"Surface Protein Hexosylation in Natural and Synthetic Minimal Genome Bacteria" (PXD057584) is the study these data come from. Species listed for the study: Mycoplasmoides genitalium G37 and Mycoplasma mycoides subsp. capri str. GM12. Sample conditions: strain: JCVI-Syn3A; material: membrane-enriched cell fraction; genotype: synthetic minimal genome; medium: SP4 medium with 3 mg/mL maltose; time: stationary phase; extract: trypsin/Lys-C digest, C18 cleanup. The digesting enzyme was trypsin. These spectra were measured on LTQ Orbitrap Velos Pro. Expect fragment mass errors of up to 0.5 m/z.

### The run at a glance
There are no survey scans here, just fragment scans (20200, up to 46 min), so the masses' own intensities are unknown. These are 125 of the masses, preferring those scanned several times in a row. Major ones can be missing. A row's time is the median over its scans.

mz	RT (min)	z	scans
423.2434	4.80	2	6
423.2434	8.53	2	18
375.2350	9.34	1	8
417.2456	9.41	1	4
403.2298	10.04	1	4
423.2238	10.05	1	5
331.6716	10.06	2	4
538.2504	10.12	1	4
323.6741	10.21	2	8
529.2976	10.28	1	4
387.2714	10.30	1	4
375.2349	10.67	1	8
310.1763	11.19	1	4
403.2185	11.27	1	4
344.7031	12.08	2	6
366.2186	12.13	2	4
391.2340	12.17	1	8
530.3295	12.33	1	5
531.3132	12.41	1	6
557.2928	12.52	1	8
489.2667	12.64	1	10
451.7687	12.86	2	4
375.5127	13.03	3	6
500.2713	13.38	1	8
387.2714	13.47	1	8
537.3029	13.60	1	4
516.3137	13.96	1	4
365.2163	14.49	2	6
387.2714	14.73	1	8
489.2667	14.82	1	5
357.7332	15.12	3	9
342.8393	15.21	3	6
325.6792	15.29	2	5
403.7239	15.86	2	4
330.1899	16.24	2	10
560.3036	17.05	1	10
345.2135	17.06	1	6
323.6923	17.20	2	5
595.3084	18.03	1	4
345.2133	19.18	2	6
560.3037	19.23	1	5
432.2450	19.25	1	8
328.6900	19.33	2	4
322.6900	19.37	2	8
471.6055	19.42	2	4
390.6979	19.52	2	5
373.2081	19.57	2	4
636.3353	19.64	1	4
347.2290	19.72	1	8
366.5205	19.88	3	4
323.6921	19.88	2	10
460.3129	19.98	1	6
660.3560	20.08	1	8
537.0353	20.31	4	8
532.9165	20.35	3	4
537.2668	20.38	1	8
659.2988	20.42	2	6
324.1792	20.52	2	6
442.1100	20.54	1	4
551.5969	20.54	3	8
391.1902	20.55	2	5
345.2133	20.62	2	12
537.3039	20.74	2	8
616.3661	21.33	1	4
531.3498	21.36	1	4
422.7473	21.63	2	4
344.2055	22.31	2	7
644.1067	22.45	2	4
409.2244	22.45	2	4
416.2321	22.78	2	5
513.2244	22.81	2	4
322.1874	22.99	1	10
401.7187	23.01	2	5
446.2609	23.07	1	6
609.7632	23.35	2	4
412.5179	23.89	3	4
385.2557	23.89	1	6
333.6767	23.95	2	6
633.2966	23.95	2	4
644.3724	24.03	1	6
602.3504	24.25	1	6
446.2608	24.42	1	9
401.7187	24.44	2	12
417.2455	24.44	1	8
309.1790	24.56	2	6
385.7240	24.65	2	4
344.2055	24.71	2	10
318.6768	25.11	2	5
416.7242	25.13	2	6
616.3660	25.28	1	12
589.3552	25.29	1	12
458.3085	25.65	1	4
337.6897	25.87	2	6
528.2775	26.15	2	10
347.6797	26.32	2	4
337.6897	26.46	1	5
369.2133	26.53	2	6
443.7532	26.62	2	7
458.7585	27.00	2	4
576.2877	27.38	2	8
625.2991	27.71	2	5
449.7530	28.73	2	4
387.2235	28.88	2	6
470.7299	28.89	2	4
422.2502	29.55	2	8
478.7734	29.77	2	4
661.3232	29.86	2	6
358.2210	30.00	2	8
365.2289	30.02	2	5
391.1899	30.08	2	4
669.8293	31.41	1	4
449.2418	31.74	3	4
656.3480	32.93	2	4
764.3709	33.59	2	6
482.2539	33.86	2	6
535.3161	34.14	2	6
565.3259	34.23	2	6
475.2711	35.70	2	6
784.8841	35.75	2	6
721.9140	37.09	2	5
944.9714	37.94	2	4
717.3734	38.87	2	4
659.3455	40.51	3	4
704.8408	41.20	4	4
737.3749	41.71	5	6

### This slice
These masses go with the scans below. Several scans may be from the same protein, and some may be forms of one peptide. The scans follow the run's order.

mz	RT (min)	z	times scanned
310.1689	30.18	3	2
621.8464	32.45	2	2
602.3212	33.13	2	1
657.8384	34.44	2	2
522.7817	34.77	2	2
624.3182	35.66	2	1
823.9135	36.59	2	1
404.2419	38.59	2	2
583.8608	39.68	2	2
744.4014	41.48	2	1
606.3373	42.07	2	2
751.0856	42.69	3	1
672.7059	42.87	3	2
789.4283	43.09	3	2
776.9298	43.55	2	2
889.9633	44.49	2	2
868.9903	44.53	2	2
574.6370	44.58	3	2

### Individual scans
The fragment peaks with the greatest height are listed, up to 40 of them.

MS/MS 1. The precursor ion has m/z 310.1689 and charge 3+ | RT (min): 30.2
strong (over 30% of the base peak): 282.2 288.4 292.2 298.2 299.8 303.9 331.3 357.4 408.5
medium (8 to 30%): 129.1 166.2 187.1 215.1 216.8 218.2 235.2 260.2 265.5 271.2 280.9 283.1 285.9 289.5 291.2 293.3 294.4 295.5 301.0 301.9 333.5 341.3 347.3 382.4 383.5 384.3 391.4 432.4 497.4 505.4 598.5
Labelled peaks:
  218.2 y2+ +AK
  331.3 y3+ +L
  166.2 y3++
  432.4 y4+ +T
  216.8 y4++
  384.3 b3+ +DHM
  299.8 b5++ +IT
Rank 1: DHMITLAK [highly likely]
From: Large ribosomal subunit protein bL17 (rplQ, Q6MSQ0, Mycoplasma mycoides)

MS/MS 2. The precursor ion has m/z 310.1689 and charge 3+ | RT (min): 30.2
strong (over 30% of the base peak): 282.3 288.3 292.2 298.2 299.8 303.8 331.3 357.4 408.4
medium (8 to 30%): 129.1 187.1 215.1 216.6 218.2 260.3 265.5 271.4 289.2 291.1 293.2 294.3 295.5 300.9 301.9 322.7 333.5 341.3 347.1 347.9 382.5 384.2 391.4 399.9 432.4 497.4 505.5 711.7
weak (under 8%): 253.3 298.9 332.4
Same precursor as scan 1 and at about the same time. Recurring here: scan 1's b3+, b5++, y2+, y3+, y4+ and y4++.
Labelled peaks:
  218.2 y2+ +AK
  331.3 y3+ +L
  432.4 y4+ +T
  216.6 y4++
  253.3 b2+ +DH
  384.2 b3+ +M
  497.4 b4+ +I
  299.8 b5++ +T
Rank 1: DHMITLAK [almost certain]
From: Large ribosomal subunit protein bL17 (rplQ, Q6MSQ0, Mycoplasma mycoides)

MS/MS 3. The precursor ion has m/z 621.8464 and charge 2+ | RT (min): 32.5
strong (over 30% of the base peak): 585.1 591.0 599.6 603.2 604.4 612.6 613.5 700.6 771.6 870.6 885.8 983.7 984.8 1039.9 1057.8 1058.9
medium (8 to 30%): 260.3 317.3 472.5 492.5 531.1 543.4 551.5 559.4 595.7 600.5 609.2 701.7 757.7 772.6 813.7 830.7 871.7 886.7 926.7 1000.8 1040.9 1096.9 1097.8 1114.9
Labelled peaks:
  260.3 y2+ +IK
  700.6 y6+
  771.6 y7+ +A
  885.8 y8+ +N
  1000.8 y9+ +D
  1057.8 y10+ +G
  543.4 b5+
  870.6 b8+ +PMV
  983.7 b9+ +I
  1096.9 b10+ +I
  472.5 b4+ or y4+
  701.7 y6+ isotope
  772.6 y7+ isotope
  871.7 b8+ isotope
  886.7 y8+ isotope
  984.8 b9+ isotope
  1058.9 y10+ isotope
  1097.8 b10+ isotope
Rank 1: [Carbamidomethyl]-KGDNAPMVIIK [about even]; K[Carbamidomethyl]GDNAPMVIIK [less likely]
Same sequence; the site is what is uncertain.
From: Large ribosomal subunit protein bL17 (rplQ, Q6MSQ0, Mycoplasma mycoides), if the peptide is right

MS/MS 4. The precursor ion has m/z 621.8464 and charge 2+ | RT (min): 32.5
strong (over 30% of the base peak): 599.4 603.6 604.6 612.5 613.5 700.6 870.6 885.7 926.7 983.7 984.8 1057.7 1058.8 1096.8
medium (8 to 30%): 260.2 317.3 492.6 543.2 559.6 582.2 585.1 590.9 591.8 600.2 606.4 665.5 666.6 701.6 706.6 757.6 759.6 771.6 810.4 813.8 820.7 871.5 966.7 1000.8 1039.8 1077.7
Labelled peaks:
  603.6 y5+
  700.6 y6+ +P
  771.6 y7+ +A
  885.7 y8+ +N
  1000.8 y9+ +D
  1057.7 y10+ +G
  870.6 b8+
  983.7 b9+ +I
  1096.8 b10+ +I
  1039.8 y10-H2O+
  966.7 b9-NH3+
  701.6 y6+ isotope
  871.5 b8+ isotope
  984.8 b9+ isotope
  1058.8 y10+ isotope
Rank 1: [Carbamidomethyl]-KGDNAPMVIIK [more likely than not]; K[Carbamidomethyl]GDNAPMVIIK [less likely]
Same sequence; the site is what is uncertain.
From: Large ribosomal subunit protein bL17 (rplQ, Q6MSQ0, Mycoplasma mycoides)

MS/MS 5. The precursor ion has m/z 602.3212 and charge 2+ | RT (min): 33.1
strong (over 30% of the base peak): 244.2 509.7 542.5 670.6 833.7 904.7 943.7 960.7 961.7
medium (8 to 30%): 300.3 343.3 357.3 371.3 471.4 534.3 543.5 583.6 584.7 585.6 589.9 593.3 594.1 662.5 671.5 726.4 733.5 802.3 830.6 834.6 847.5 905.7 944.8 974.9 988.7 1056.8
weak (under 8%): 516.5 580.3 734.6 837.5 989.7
Labelled peaks:
  244.2 y2+ +PK
  357.3 y3+ +L
  471.4 y4+ +N
  542.5 y5+ +A
  670.6 y6+ +Q
  833.7 y7+ +Y
  904.7 y8+ +A
  509.7 y9++ +L
  300.3 b3+ +GEL
  371.3 b4+ +A
  534.3 b5+ +Y
  662.5 b6+ +Q
  733.5 b7+ +A
  847.5 b8+ +N
  960.7 b9+ +L
  516.5 b5-H2O+
  830.6 b8-NH3+
  943.7 b9-NH3+
  343.3 a4+
  593.3 precursor-H2O++
  543.5 y5+ isotope
  671.5 y6+ isotope
  734.6 b7+ isotope
  834.6 y7+ isotope
  905.7 y8+ isotope
  944.8 b9-NH3+ isotope
  961.7 b9+ isotope
Rank 1: GELAYQANLPK [almost certain]
From: NADP-dependent glyceraldehyde-3-phosphate dehydrogenase (gapN, A0AAE2EJ73, Mycoplasma mycoides)

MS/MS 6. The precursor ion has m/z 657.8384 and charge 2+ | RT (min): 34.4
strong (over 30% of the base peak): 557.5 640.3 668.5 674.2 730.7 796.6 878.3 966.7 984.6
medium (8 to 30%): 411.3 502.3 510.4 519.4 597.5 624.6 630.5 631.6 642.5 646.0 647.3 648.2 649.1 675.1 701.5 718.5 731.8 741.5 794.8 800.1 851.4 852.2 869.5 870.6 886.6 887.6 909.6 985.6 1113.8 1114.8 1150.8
Labelled peaks:
  411.3 y3+ +YTK
  510.4 y4+ +V
  597.5 y5+ +S
  668.5 y6+ +A
  796.6 y7+ +Q
  909.6 y8+ +L
  966.7 y9+ +G
  1113.8 y10+ +F
  557.5 y10++
  519.4 b5+
  718.5 b7+ +QA
  502.3 b5-NH3+
  630.5 b6-NH3+
  701.5 b7-NH3+
  886.6 b9-H2O+
  649.1 precursor-H2O++
  1114.8 y10+ isotope
Rank 1: SNFGLQASVYTK [almost certain]
From: NADP-dependent glyceraldehyde-3-phosphate dehydrogenase (gapN, A0AAE2EJ73, Mycoplasma mycoides)

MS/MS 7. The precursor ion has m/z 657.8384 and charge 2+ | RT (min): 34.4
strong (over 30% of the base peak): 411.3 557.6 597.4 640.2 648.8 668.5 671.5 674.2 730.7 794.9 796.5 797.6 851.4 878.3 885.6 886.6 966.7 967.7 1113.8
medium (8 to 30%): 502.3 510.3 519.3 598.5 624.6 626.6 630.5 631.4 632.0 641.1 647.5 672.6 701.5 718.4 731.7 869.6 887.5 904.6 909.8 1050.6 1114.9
Same precursor as scan 6 and at about the same time. Recurring here: that scan's y3+, y4+, y5+, y6+, y7+, y9+, y10+ and y10++.
Labelled peaks:
  411.3 y3+ +YTK
  510.3 y4+ +V
  597.4 y5+ +S
  668.5 y6+ +A
  796.5 y7+ +Q
  966.7 y9+ +GL
  1113.8 y10+ +F
  557.6 y10++
  519.3 b5+
  647.5 b6+ +Q
  718.4 b7+ +A
  904.6 b9+ +SV
  502.3 b5-NH3+
  630.5 b6-NH3+
  701.5 b7-NH3+
  1050.6 b10-NH3+
  648.8 precursor-H2O++
  598.5 y5+ isotope
  797.6 y7+ isotope
  967.7 y9+ isotope
  1114.9 y10+ isotope
Rank 1: SNFGLQASVYTK [almost certain]
From: NADP-dependent glyceraldehyde-3-phosphate dehydrogenase (gapN, A0AAE2EJ73, Mycoplasma mycoides)

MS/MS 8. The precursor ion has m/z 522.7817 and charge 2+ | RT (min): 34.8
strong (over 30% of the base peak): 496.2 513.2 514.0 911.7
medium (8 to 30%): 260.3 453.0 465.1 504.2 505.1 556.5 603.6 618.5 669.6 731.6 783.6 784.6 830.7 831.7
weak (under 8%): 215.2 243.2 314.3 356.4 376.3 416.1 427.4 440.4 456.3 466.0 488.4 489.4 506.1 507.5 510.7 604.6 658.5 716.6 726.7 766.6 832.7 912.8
Labelled peaks:
  376.3 y4+
  618.5 y6+ +EL
  731.6 y7+ +L
  830.7 y8+ +V
  416.1 y8++
  215.2 b2+ +DV
  314.3 b3+ +V
  427.4 b4+ +L
  556.5 b5+ +E
  669.6 b6+ +L
  726.7 b7+ +G
  783.6 b8+ +G
  911.7 b9+ +K
  766.6 b8-NH3+
  784.6 b8+ isotope
  831.7 y8+ isotope
  912.8 b9+ isotope
Rank 1: DVVLELGGKD [almost certain]
From: NADP-dependent glyceraldehyde-3-phosphate dehydrogenase (gapN, A0AAE2EJ73, Mycoplasma mycoides)

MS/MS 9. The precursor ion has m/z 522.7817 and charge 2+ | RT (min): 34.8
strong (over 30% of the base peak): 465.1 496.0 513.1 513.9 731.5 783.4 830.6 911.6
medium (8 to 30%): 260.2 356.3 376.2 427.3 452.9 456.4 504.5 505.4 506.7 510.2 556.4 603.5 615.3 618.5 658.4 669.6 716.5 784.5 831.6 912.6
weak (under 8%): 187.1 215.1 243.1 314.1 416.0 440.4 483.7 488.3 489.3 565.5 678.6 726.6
The same precursor as scan 8 and at about the same time. Shared peaks include that scan's b7+, b8+, b9+, y4+, y6+, y7+, y8+ and y8++.
Labelled peaks:
  376.2 y4+
  489.3 y5+ +L
  618.5 y6+ +E
  731.5 y7+ +L
  830.6 y8+ +V
  416.0 y8++
  215.1 b2+ +DV
  314.1 b3+ +V
  427.3 b4+ +L
  556.4 b5+ +E
  669.6 b6+ +L
  726.6 b7+ +G
  783.4 b8+ +G
  911.6 b9+ +K
  187.1 a2+
  456.4 b9++ or y9-H2O++
  784.5 b8+ isotope
  831.6 y8+ isotope
  912.6 b9+ isotope
Rank 1: DVVLELGGKD [almost certain]
From: NADP-dependent glyceraldehyde-3-phosphate dehydrogenase (gapN, A0AAE2EJ73, Mycoplasma mycoides)

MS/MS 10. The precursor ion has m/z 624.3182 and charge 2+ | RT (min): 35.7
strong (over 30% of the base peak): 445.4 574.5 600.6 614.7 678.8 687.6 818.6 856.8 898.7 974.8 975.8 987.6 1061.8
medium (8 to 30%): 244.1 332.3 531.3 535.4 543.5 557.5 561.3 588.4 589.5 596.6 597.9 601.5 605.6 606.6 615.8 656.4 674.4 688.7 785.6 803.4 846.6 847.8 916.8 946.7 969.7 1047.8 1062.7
Labelled peaks:
  332.3 y3+ +ANK
  445.4 y4+ +L
  574.5 y5+ +E
  687.6 y6+ +I
  818.6 y7+ +M
  946.7 y8+ +Q
  1061.8 y9+ +D
  531.3 y9++
  561.3 b5+
  674.4 b6+ +I
  803.4 b7+ +E
  987.6 b9+ +LA
  557.5 y5-NH3+
  656.4 b6-H2O+
  898.7 b8-H2O+
  688.7 y6+ isotope
  1062.7 y9+ isotope
Rank 1: SVDQMIELANK [almost certain]
From: NADP-dependent glyceraldehyde-3-phosphate dehydrogenase (gapN, A0AAE2EJ73, Mycoplasma mycoides)

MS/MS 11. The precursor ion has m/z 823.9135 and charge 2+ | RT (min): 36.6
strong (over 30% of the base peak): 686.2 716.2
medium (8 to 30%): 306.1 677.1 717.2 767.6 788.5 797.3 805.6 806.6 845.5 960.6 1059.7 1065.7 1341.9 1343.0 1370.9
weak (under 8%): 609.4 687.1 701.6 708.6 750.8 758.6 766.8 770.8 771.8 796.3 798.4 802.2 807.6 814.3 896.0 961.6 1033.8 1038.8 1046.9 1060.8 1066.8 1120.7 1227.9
Labelled peaks:
  306.1 y2+ +MR
  609.4 y5+ +TSD
  708.6 y6+ +V
  845.5 y7+ +H
  960.6 y8+ +D
  1059.7 y9+ +V
  1370.9 y12+ +PTL
  686.2 y12++
  767.6 y13++ +Y
  1038.8 b9+
  1341.9 b12+ +TSD
  677.1 y12-H2O++
  758.6 y13-H2O++
  961.6 y8+ isotope
  1060.8 y9+ isotope
  1343.0 b12+ isotope
Rank 1: IYPTLVDHVTSDMR [almost certain]
From: NADP-dependent glyceraldehyde-3-phosphate dehydrogenase (gapN, A0AAE2EJ73, Mycoplasma mycoides)

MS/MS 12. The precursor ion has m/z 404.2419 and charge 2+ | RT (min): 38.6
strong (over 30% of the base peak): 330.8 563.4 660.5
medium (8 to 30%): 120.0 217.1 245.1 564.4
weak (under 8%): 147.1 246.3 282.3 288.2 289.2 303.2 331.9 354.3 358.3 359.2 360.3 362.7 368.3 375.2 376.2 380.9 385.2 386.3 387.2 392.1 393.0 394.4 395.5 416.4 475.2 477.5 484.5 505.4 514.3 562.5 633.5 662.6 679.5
Labelled peaks:
  303.2 y3+ +GVK
  416.4 y4+ +L
  563.4 y5+ +F
  282.3 y5++
  660.5 y6+ +P
  330.8 y6++
  245.1 b2+ +FP
  392.1 b3+ +F
  505.4 b4+ +L
  217.1 a2+
  395.5 precursor-H2O++
  564.4 y5+ isotope
Rank 1: FPFLGVK [almost certain]
From: NADP-dependent glyceraldehyde-3-phosphate dehydrogenase (gapN, A0AAE2EJ73, Mycoplasma mycoides)

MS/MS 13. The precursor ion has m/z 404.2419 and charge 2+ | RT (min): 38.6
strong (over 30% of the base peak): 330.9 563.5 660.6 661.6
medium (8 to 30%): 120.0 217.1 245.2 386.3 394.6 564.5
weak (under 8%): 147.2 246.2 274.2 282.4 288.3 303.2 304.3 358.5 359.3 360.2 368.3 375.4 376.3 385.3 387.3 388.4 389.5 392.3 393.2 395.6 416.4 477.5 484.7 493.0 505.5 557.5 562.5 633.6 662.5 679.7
Same precursor as scan 12 and at about the same time. The peaks in common include that scan's b2+, b3+, b4+, y3+, y4+, y5+, y6+ and y6++.
Labelled peaks:
  303.2 y3+ +GVK
  416.4 y4+ +L
  563.5 y5+ +F
  660.6 y6+ +P
  330.9 y6++
  245.2 b2+ +FP
  392.3 b3+ +F
  505.5 b4+ +L
  217.1 a2+
  633.6 a6+
  564.5 y5+ isotope
Rank 1: FPFLGVK [almost certain]
From: NADP-dependent glyceraldehyde-3-phosphate dehydrogenase (gapN, A0AAE2EJ73, Mycoplasma mycoides)

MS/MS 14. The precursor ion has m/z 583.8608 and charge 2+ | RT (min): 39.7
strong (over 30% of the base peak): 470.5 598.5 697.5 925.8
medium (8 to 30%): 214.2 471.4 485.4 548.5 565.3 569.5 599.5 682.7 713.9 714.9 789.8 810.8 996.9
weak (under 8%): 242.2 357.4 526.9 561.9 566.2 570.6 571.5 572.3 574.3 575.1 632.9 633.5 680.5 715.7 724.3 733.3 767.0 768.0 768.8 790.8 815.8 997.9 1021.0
Labelled peaks:
  470.5 y4+
  569.5 y5+ +V
  682.7 y6+ +L
  810.8 y7+ +Q
  925.8 y8+ +D
  996.9 y9+ +A
  242.2 b2+ +[Carbamidomethyl]-IA
  357.4 b3+ +D
  485.4 b4+ +Q
  598.5 b5+ +L
  697.5 b6+ +V
  680.5 b6-NH3+
  214.2 a2+
  575.1 precursor-H2O++
  471.4 y4+ isotope
  570.6 y5+ isotope
  599.5 b5+ isotope
  997.9 y9+ isotope
Rank 1: [Carbamidomethyl]-IADQLVPLLK [more likely than not]
From: NADP-dependent glyceraldehyde-3-phosphate dehydrogenase (gapN, A0AAE2EJ73, Mycoplasma mycoides), if the peptide is right

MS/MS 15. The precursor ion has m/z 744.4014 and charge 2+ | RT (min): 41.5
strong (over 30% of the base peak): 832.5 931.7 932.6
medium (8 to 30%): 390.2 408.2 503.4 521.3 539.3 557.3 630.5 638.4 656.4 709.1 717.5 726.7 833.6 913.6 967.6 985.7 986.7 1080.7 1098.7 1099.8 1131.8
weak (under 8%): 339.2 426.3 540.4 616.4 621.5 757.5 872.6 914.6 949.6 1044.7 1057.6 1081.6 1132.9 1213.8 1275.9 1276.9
Labelled peaks:
  390.2 y3+ +DQK
  503.4 y4+ +L
  616.4 y5+ +L
  717.5 y6+ +T
  832.5 y7+ +D
  931.7 y8+ +V
  1044.7 y9+ +I
  1131.8 y10+ +S
  630.5 y11++ +Q
  557.3 b5+
  656.4 b6+ +V
  872.6 b8+ +DT
  985.7 b9+ +L
  1098.7 b10+ +L
  1213.8 b11+ +D
  913.6 y8-H2O+
  621.5 y11-H2O++
  339.2 b3-H2O+
  426.3 b4-H2O+
  539.3 b5-H2O+
  638.4 b6-H2O+
  967.6 b9-H2O+
  1080.7 b10-H2O+
  833.6 y7+ isotope
  932.6 y8+ isotope
  1099.8 b10+ isotope
  1132.9 y10+ isotope
Rank 1: EVQSIVDTLLDQK [almost certain]
From: Cell division protein SepF (TS59_0644, A0AAE2JSR6, Mycoplasma mycoides)

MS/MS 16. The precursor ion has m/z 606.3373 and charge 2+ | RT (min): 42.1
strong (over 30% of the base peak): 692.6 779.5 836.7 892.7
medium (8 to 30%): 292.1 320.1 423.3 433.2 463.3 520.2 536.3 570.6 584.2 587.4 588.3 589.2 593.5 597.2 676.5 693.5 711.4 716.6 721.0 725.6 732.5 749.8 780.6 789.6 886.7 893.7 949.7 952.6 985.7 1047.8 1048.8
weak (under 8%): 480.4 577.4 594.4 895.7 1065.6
Labelled peaks:
  423.3 y3+ +YIK
  536.3 y4+ +L
  692.6 y6+ +GV
  779.5 y7+ +S
  892.7 y8+ +L
  320.1 b2+ +[Carbamidomethyl]-DF
  433.2 b3+ +L
  520.2 b4+ +S
  577.4 b5+ +G
  676.5 b6+ +V
  789.6 b7+ +L
  952.6 b8+ +Y
  1065.6 b9+ +I
  292.1 a2+
  597.2 precursor-H2O++
  693.5 y6+ isotope
  780.6 y7+ isotope
  893.7 y8+ isotope
Rank 1: [Carbamidomethyl]-DFLSGVLYIK [about even]; D[Carbamidomethyl]FLSGVLYIK [less likely]
Same sequence; the site is what is uncertain.
From: Cell division protein SepF (TS59_0644, A0AAE2JSR6, Mycoplasma mycoides), if the peptide is right

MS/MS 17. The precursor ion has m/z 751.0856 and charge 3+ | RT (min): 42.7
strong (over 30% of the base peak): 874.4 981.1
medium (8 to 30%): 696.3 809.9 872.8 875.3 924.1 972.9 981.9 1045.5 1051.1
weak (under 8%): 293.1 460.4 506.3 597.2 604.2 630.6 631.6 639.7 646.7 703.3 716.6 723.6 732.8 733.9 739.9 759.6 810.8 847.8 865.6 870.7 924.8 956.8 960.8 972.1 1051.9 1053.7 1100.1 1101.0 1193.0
Labelled peaks: no assignments
Rank 1: no peptide assigned

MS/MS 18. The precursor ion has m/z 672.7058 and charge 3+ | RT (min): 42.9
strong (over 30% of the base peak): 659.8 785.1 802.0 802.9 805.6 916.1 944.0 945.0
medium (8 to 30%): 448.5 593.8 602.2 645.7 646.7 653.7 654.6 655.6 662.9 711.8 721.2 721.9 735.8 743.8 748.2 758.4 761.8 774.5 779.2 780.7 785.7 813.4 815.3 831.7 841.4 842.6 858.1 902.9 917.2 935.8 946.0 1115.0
Labelled peaks:
  448.5 y4+
  831.7 y8+
  902.9 y9+ +A
  944.0 y18++
  593.8 b11++
  735.8 b14++ +GQV
  785.1 b15++ +V
Rank 1: EIINPVDFSVAGQVVSLTK [more likely than not]
From: NADP-dependent glyceraldehyde-3-phosphate dehydrogenase (gapN, A0AAE2EJ73, Mycoplasma mycoides), if the peptide is right

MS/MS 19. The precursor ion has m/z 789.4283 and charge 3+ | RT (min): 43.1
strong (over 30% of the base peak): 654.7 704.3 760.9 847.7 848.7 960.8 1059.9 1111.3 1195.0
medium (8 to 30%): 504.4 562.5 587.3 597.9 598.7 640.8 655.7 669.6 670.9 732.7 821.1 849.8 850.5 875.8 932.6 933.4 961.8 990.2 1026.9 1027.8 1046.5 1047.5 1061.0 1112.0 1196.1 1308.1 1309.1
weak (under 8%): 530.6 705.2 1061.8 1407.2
Labelled peaks:
  504.4 y4+
  732.7 y6+ +DL
  847.7 y7+ +D
  960.8 y8+ +L
  1059.9 y9+ +V
  530.6 y9++
  587.3 y10++ +I
  821.1 y15++
  669.6 b6+
  1026.9 b10+
  562.5 b11++ +P
  1195.0 b12+ +A
  597.9 b12++
  1308.1 b13+ +I
  654.7 b13++
  1407.2 b14+ +V
  704.3 b14++
  875.8 b17++ +LDD
  1046.5 b20++ +LDL
  848.7 y7+ isotope
  961.8 y8+ isotope
  1027.8 b10+ isotope
  1061.0 y9+ isotope
  1196.1 b12+ isotope
  1309.1 b13+ isotope
Rank 1: DVVLELGGKDPAIVLDDLDLEK [almost certain]
From: NADP-dependent glyceraldehyde-3-phosphate dehydrogenase (gapN, A0AAE2EJ73, Mycoplasma mycoides)

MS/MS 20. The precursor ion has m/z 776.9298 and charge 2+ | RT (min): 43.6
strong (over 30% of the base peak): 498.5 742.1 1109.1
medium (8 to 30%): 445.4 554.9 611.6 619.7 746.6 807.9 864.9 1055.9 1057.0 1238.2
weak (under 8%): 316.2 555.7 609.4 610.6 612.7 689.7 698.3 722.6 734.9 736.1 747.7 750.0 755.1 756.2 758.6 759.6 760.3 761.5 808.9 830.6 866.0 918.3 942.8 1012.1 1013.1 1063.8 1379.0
Labelled peaks:
  498.5 y4+
  611.6 y5+ +L
  807.9 y7+ +PV
  864.9 y8+ +G
  1012.1 y9+ +F
  1109.1 y10+ +P
  1238.2 y11+ +E
  619.7 y11++
  445.4 b3+ +WEE
  689.7 b5+ +PF
  746.6 b6+ +G
  942.8 b8+ +PV
  1055.9 b9+ +L
  1379.0 b12+ +PII
  612.7 y5+ isotope
  747.7 b6+ isotope
  808.9 y7+ isotope
  866.0 y8+ isotope
  1013.1 y9+ isotope
  1057.0 b9+ isotope
Rank 1: WEEPFGPVLPIIR [almost certain]
From: NADP-dependent glyceraldehyde-3-phosphate dehydrogenase (gapN, A0AAE2EJ73, Mycoplasma mycoides)

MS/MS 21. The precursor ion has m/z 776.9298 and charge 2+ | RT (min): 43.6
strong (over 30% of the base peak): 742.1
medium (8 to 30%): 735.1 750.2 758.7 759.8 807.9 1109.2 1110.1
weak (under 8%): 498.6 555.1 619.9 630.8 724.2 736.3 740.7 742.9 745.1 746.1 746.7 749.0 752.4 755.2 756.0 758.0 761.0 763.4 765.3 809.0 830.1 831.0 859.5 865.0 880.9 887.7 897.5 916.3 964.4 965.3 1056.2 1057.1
Labelled peaks:
  498.6 y4+
  807.9 y7+ +PVL
  746.7 b6+
Rank 1: WEEPFGPVLPIIR [about even]
From: NADP-dependent glyceraldehyde-3-phosphate dehydrogenase (gapN, A0AAE2EJ73, Mycoplasma mycoides), if the peptide is right

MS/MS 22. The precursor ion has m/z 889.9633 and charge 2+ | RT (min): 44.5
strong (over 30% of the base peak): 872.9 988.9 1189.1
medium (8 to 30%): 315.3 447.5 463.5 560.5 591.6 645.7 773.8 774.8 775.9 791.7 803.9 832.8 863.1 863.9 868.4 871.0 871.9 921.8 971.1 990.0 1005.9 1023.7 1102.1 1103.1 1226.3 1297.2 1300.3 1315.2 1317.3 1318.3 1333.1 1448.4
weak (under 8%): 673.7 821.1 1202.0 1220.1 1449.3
Labelled peaks:
  447.5 y3+ +D[Carbamidomethyl]QK
  560.5 y4+ +L
  673.7 y5+ +L
  774.8 y6+ +T
  988.9 y8+ +VD
  1102.1 y9+ +I
  1189.1 y10+ +S
  463.5 b4+
  591.6 b5+ +Q
  791.7 b7+ +SI
  1005.9 b9+ +VD
  1220.1 b11+ +TL
  1333.1 b12+ +L
  773.8 b7-H2O+
  1202.0 b11-H2O+
  872.9 b8-H2O+ or y7-NH3+
  775.9 y6+ isotope
  990.0 y8+ isotope
  1103.1 y9+ isotope
Rank 1: FSEVQSIVDTLLD[Carbamidomethyl]QK [more likely than not]; FSEVQSIVDTLLDQK[Carbamidomethyl] [less likely]
Same sequence; the site is what is uncertain.
From: Cell division protein SepF (TS59_0644, A0AAE2JSR6, Mycoplasma mycoides), if the peptide is right

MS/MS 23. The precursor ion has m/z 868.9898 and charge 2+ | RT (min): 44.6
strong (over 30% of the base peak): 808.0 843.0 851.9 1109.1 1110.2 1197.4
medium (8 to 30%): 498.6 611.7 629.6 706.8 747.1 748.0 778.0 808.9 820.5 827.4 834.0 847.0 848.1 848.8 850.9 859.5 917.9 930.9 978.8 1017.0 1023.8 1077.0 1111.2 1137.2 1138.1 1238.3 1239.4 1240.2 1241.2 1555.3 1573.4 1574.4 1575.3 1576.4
Compared with scan 20, this peptide measures about 184.12 Da heavier. The peaks in common include scan 20's y4+, y5+, y7+ and y10+. Moved by the same mass: scan 20's b3+ to 629.6 (b5+ here), b6+ to 930.9 (b8+ here).
Labelled peaks:
  498.6 y4+
  611.7 y5+ +L
  808.0 y7+ +PV
  1109.1 y10+ +PFG
  629.6 b5+
  930.9 b8+ +PFG
  808.9 y7+ isotope
  1110.2 y10+ isotope
Rank 1: LAWEEPFGPVLPIIR [highly likely]
From: NADP-dependent glyceraldehyde-3-phosphate dehydrogenase (gapN, A0AAE2EJ73, Mycoplasma mycoides)

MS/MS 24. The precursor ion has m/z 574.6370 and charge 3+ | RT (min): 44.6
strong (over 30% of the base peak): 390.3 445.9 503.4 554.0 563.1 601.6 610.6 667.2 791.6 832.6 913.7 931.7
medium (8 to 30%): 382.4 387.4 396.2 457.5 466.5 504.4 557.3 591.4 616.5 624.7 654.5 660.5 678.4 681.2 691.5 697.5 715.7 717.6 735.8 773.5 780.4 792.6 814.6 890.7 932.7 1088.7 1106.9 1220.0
Compared with scan 15, the neutral mass is about 234.10 Da heavier. The peaks in common include that scan's y3+, y4+, y5+, y6+, y7+ and y8+. Shifted by that mass: scan 15's b5+ to 791.6 (b7+ here), b6+ to 890.7 (b8+ here).
Labelled peaks:
  390.3 y3+ +DQK
  503.4 y4+ +L
  616.5 y5+ +L
  717.6 y6+ +T
  832.6 y7+ +D
  931.7 y8+ +V
  466.5 y8++
  591.4 b5+
  678.4 b6+ +S
  791.6 b7+ +I
  396.2 b7++
  890.7 b8+ +V
  445.9 b8++
  554.0 b10++ +DT
  610.6 b11++ +L
  667.2 b12++ +L
  814.6 y7-H2O+
  457.5 y8-H2O++
  660.5 b6-H2O+
  773.5 b7-H2O+
  387.4 b7-H2O++
  1088.7 b10-H2O+
  601.6 b11-H2O++
  715.7 b13-H2O++
  504.4 y4+ isotope
  792.6 b7+ isotope
  932.7 y8+ isotope
Rank 1: FSEVQSIVDTLLDQK [almost certain]
From: Cell division protein SepF (TS59_0644, A0AAE2JSR6, Mycoplasma mycoides)

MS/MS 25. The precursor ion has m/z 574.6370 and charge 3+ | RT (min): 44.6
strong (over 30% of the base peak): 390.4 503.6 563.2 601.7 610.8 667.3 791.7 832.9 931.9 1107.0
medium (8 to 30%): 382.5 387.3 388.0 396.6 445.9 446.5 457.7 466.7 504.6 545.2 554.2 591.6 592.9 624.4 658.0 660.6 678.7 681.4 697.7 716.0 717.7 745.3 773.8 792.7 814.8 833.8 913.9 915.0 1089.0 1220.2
Same precursor as scan 24 and at about the same time. Recurring here: scan 24's b11++, b12++, y3+, y4+, y6+, y7+, y8+ and y8++.
Labelled peaks:
  390.4 y3+ +DQK
  503.6 y4+ +L
  717.7 y6+ +TL
  832.9 y7+ +D
  931.9 y8+ +V
  466.7 y8++
  591.6 b5+
  678.7 b6+ +S
  791.7 b7+ +I
  396.6 b7++
  445.9 b8++ +V
  554.2 b10++ +DT
  610.8 b11++ +L
  667.3 b12++ +L
  457.7 y8-H2O++
  660.6 b6-H2O+
  545.2 b10-H2O++
  601.7 b11-H2O++
  504.6 y4+ isotope
  792.7 b7+ isotope
  833.8 y7+ isotope
Rank 1: FSEVQSIVDTLLDQK [almost certain]
From: Cell division protein SepF (TS59_0644, A0AAE2JSR6, Mycoplasma mycoides)

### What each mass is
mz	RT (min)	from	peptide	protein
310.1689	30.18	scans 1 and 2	DHMITLAK	rplQ
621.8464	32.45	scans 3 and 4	[Carbamidomethyl]-KGDNAPMVIIK (site uncertain)	rplQ
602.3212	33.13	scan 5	GELAYQANLPK	gapN
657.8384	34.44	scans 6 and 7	SNFGLQASVYTK	gapN
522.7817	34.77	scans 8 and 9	DVVLELGGKD	gapN
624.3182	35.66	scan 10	SVDQMIELANK	gapN
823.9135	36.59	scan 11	IYPTLVDHVTSDMR	gapN
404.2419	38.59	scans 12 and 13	FPFLGVK	gapN
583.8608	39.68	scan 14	[Carbamidomethyl]-IADQLVPLLK (uncertain)	gapN, if the peptide is right
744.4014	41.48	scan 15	EVQSIVDTLLDQK	Cell division protein SepF (A0AAE2JSR6)
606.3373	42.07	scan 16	[Carbamidomethyl]-DFLSGVLYIK (uncertain)	Cell division protein SepF (A0AAE2JSR6), if the peptide is right
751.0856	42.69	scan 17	unlabelled	-
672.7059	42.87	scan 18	EIINPVDFSVAGQVVSLTK (uncertain)	gapN, if the peptide is right
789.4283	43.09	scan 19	DVVLELGGKDPAIVLDDLDLEK	gapN
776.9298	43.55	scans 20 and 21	WEEPFGPVLPIIR	gapN
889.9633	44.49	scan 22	FSEVQSIVDTLLD[Carbamidomethyl]QK (uncertain)	Cell division protein SepF (A0AAE2JSR6), if the peptide is right
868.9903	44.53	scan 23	LAWEEPFGPVLPIIR	gapN
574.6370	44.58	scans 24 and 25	FSEVQSIVDTLLDQK	Cell division protein SepF (A0AAE2JSR6)

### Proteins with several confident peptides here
- Scans 1, 2 and 4: 2 peptides of Large ribosomal subunit protein bL17 (rplQ, Q6MSQ0, Mycoplasma mycoides). These scans cover residues 46-53 and 107-117 of its 119 residues. Scan 3 may belong here too.
- Scans 5, 6, 7, 8, 9, 10, 11, 12, 13, 19, 20 and 23: 9 peptides of NADP-dependent glyceraldehyde-3-phosphate dehydrogenase (gapN, A0AAE2EJ73, Mycoplasma mycoides). These scans cover residues 187-197, 243-264, 356-384, 387-409 and 439-445 of its 471 residues. Scans 14, 18 and 21 may belong here too.
- Scans 15, 24 and 25: 2 peptides of Cell division protein SepF (TS59_0644, A0AAE2JSR6, Mycoplasma mycoides). These scans cover residues 79-93 of its 138 residues. Scans 16 and 22 may belong here too.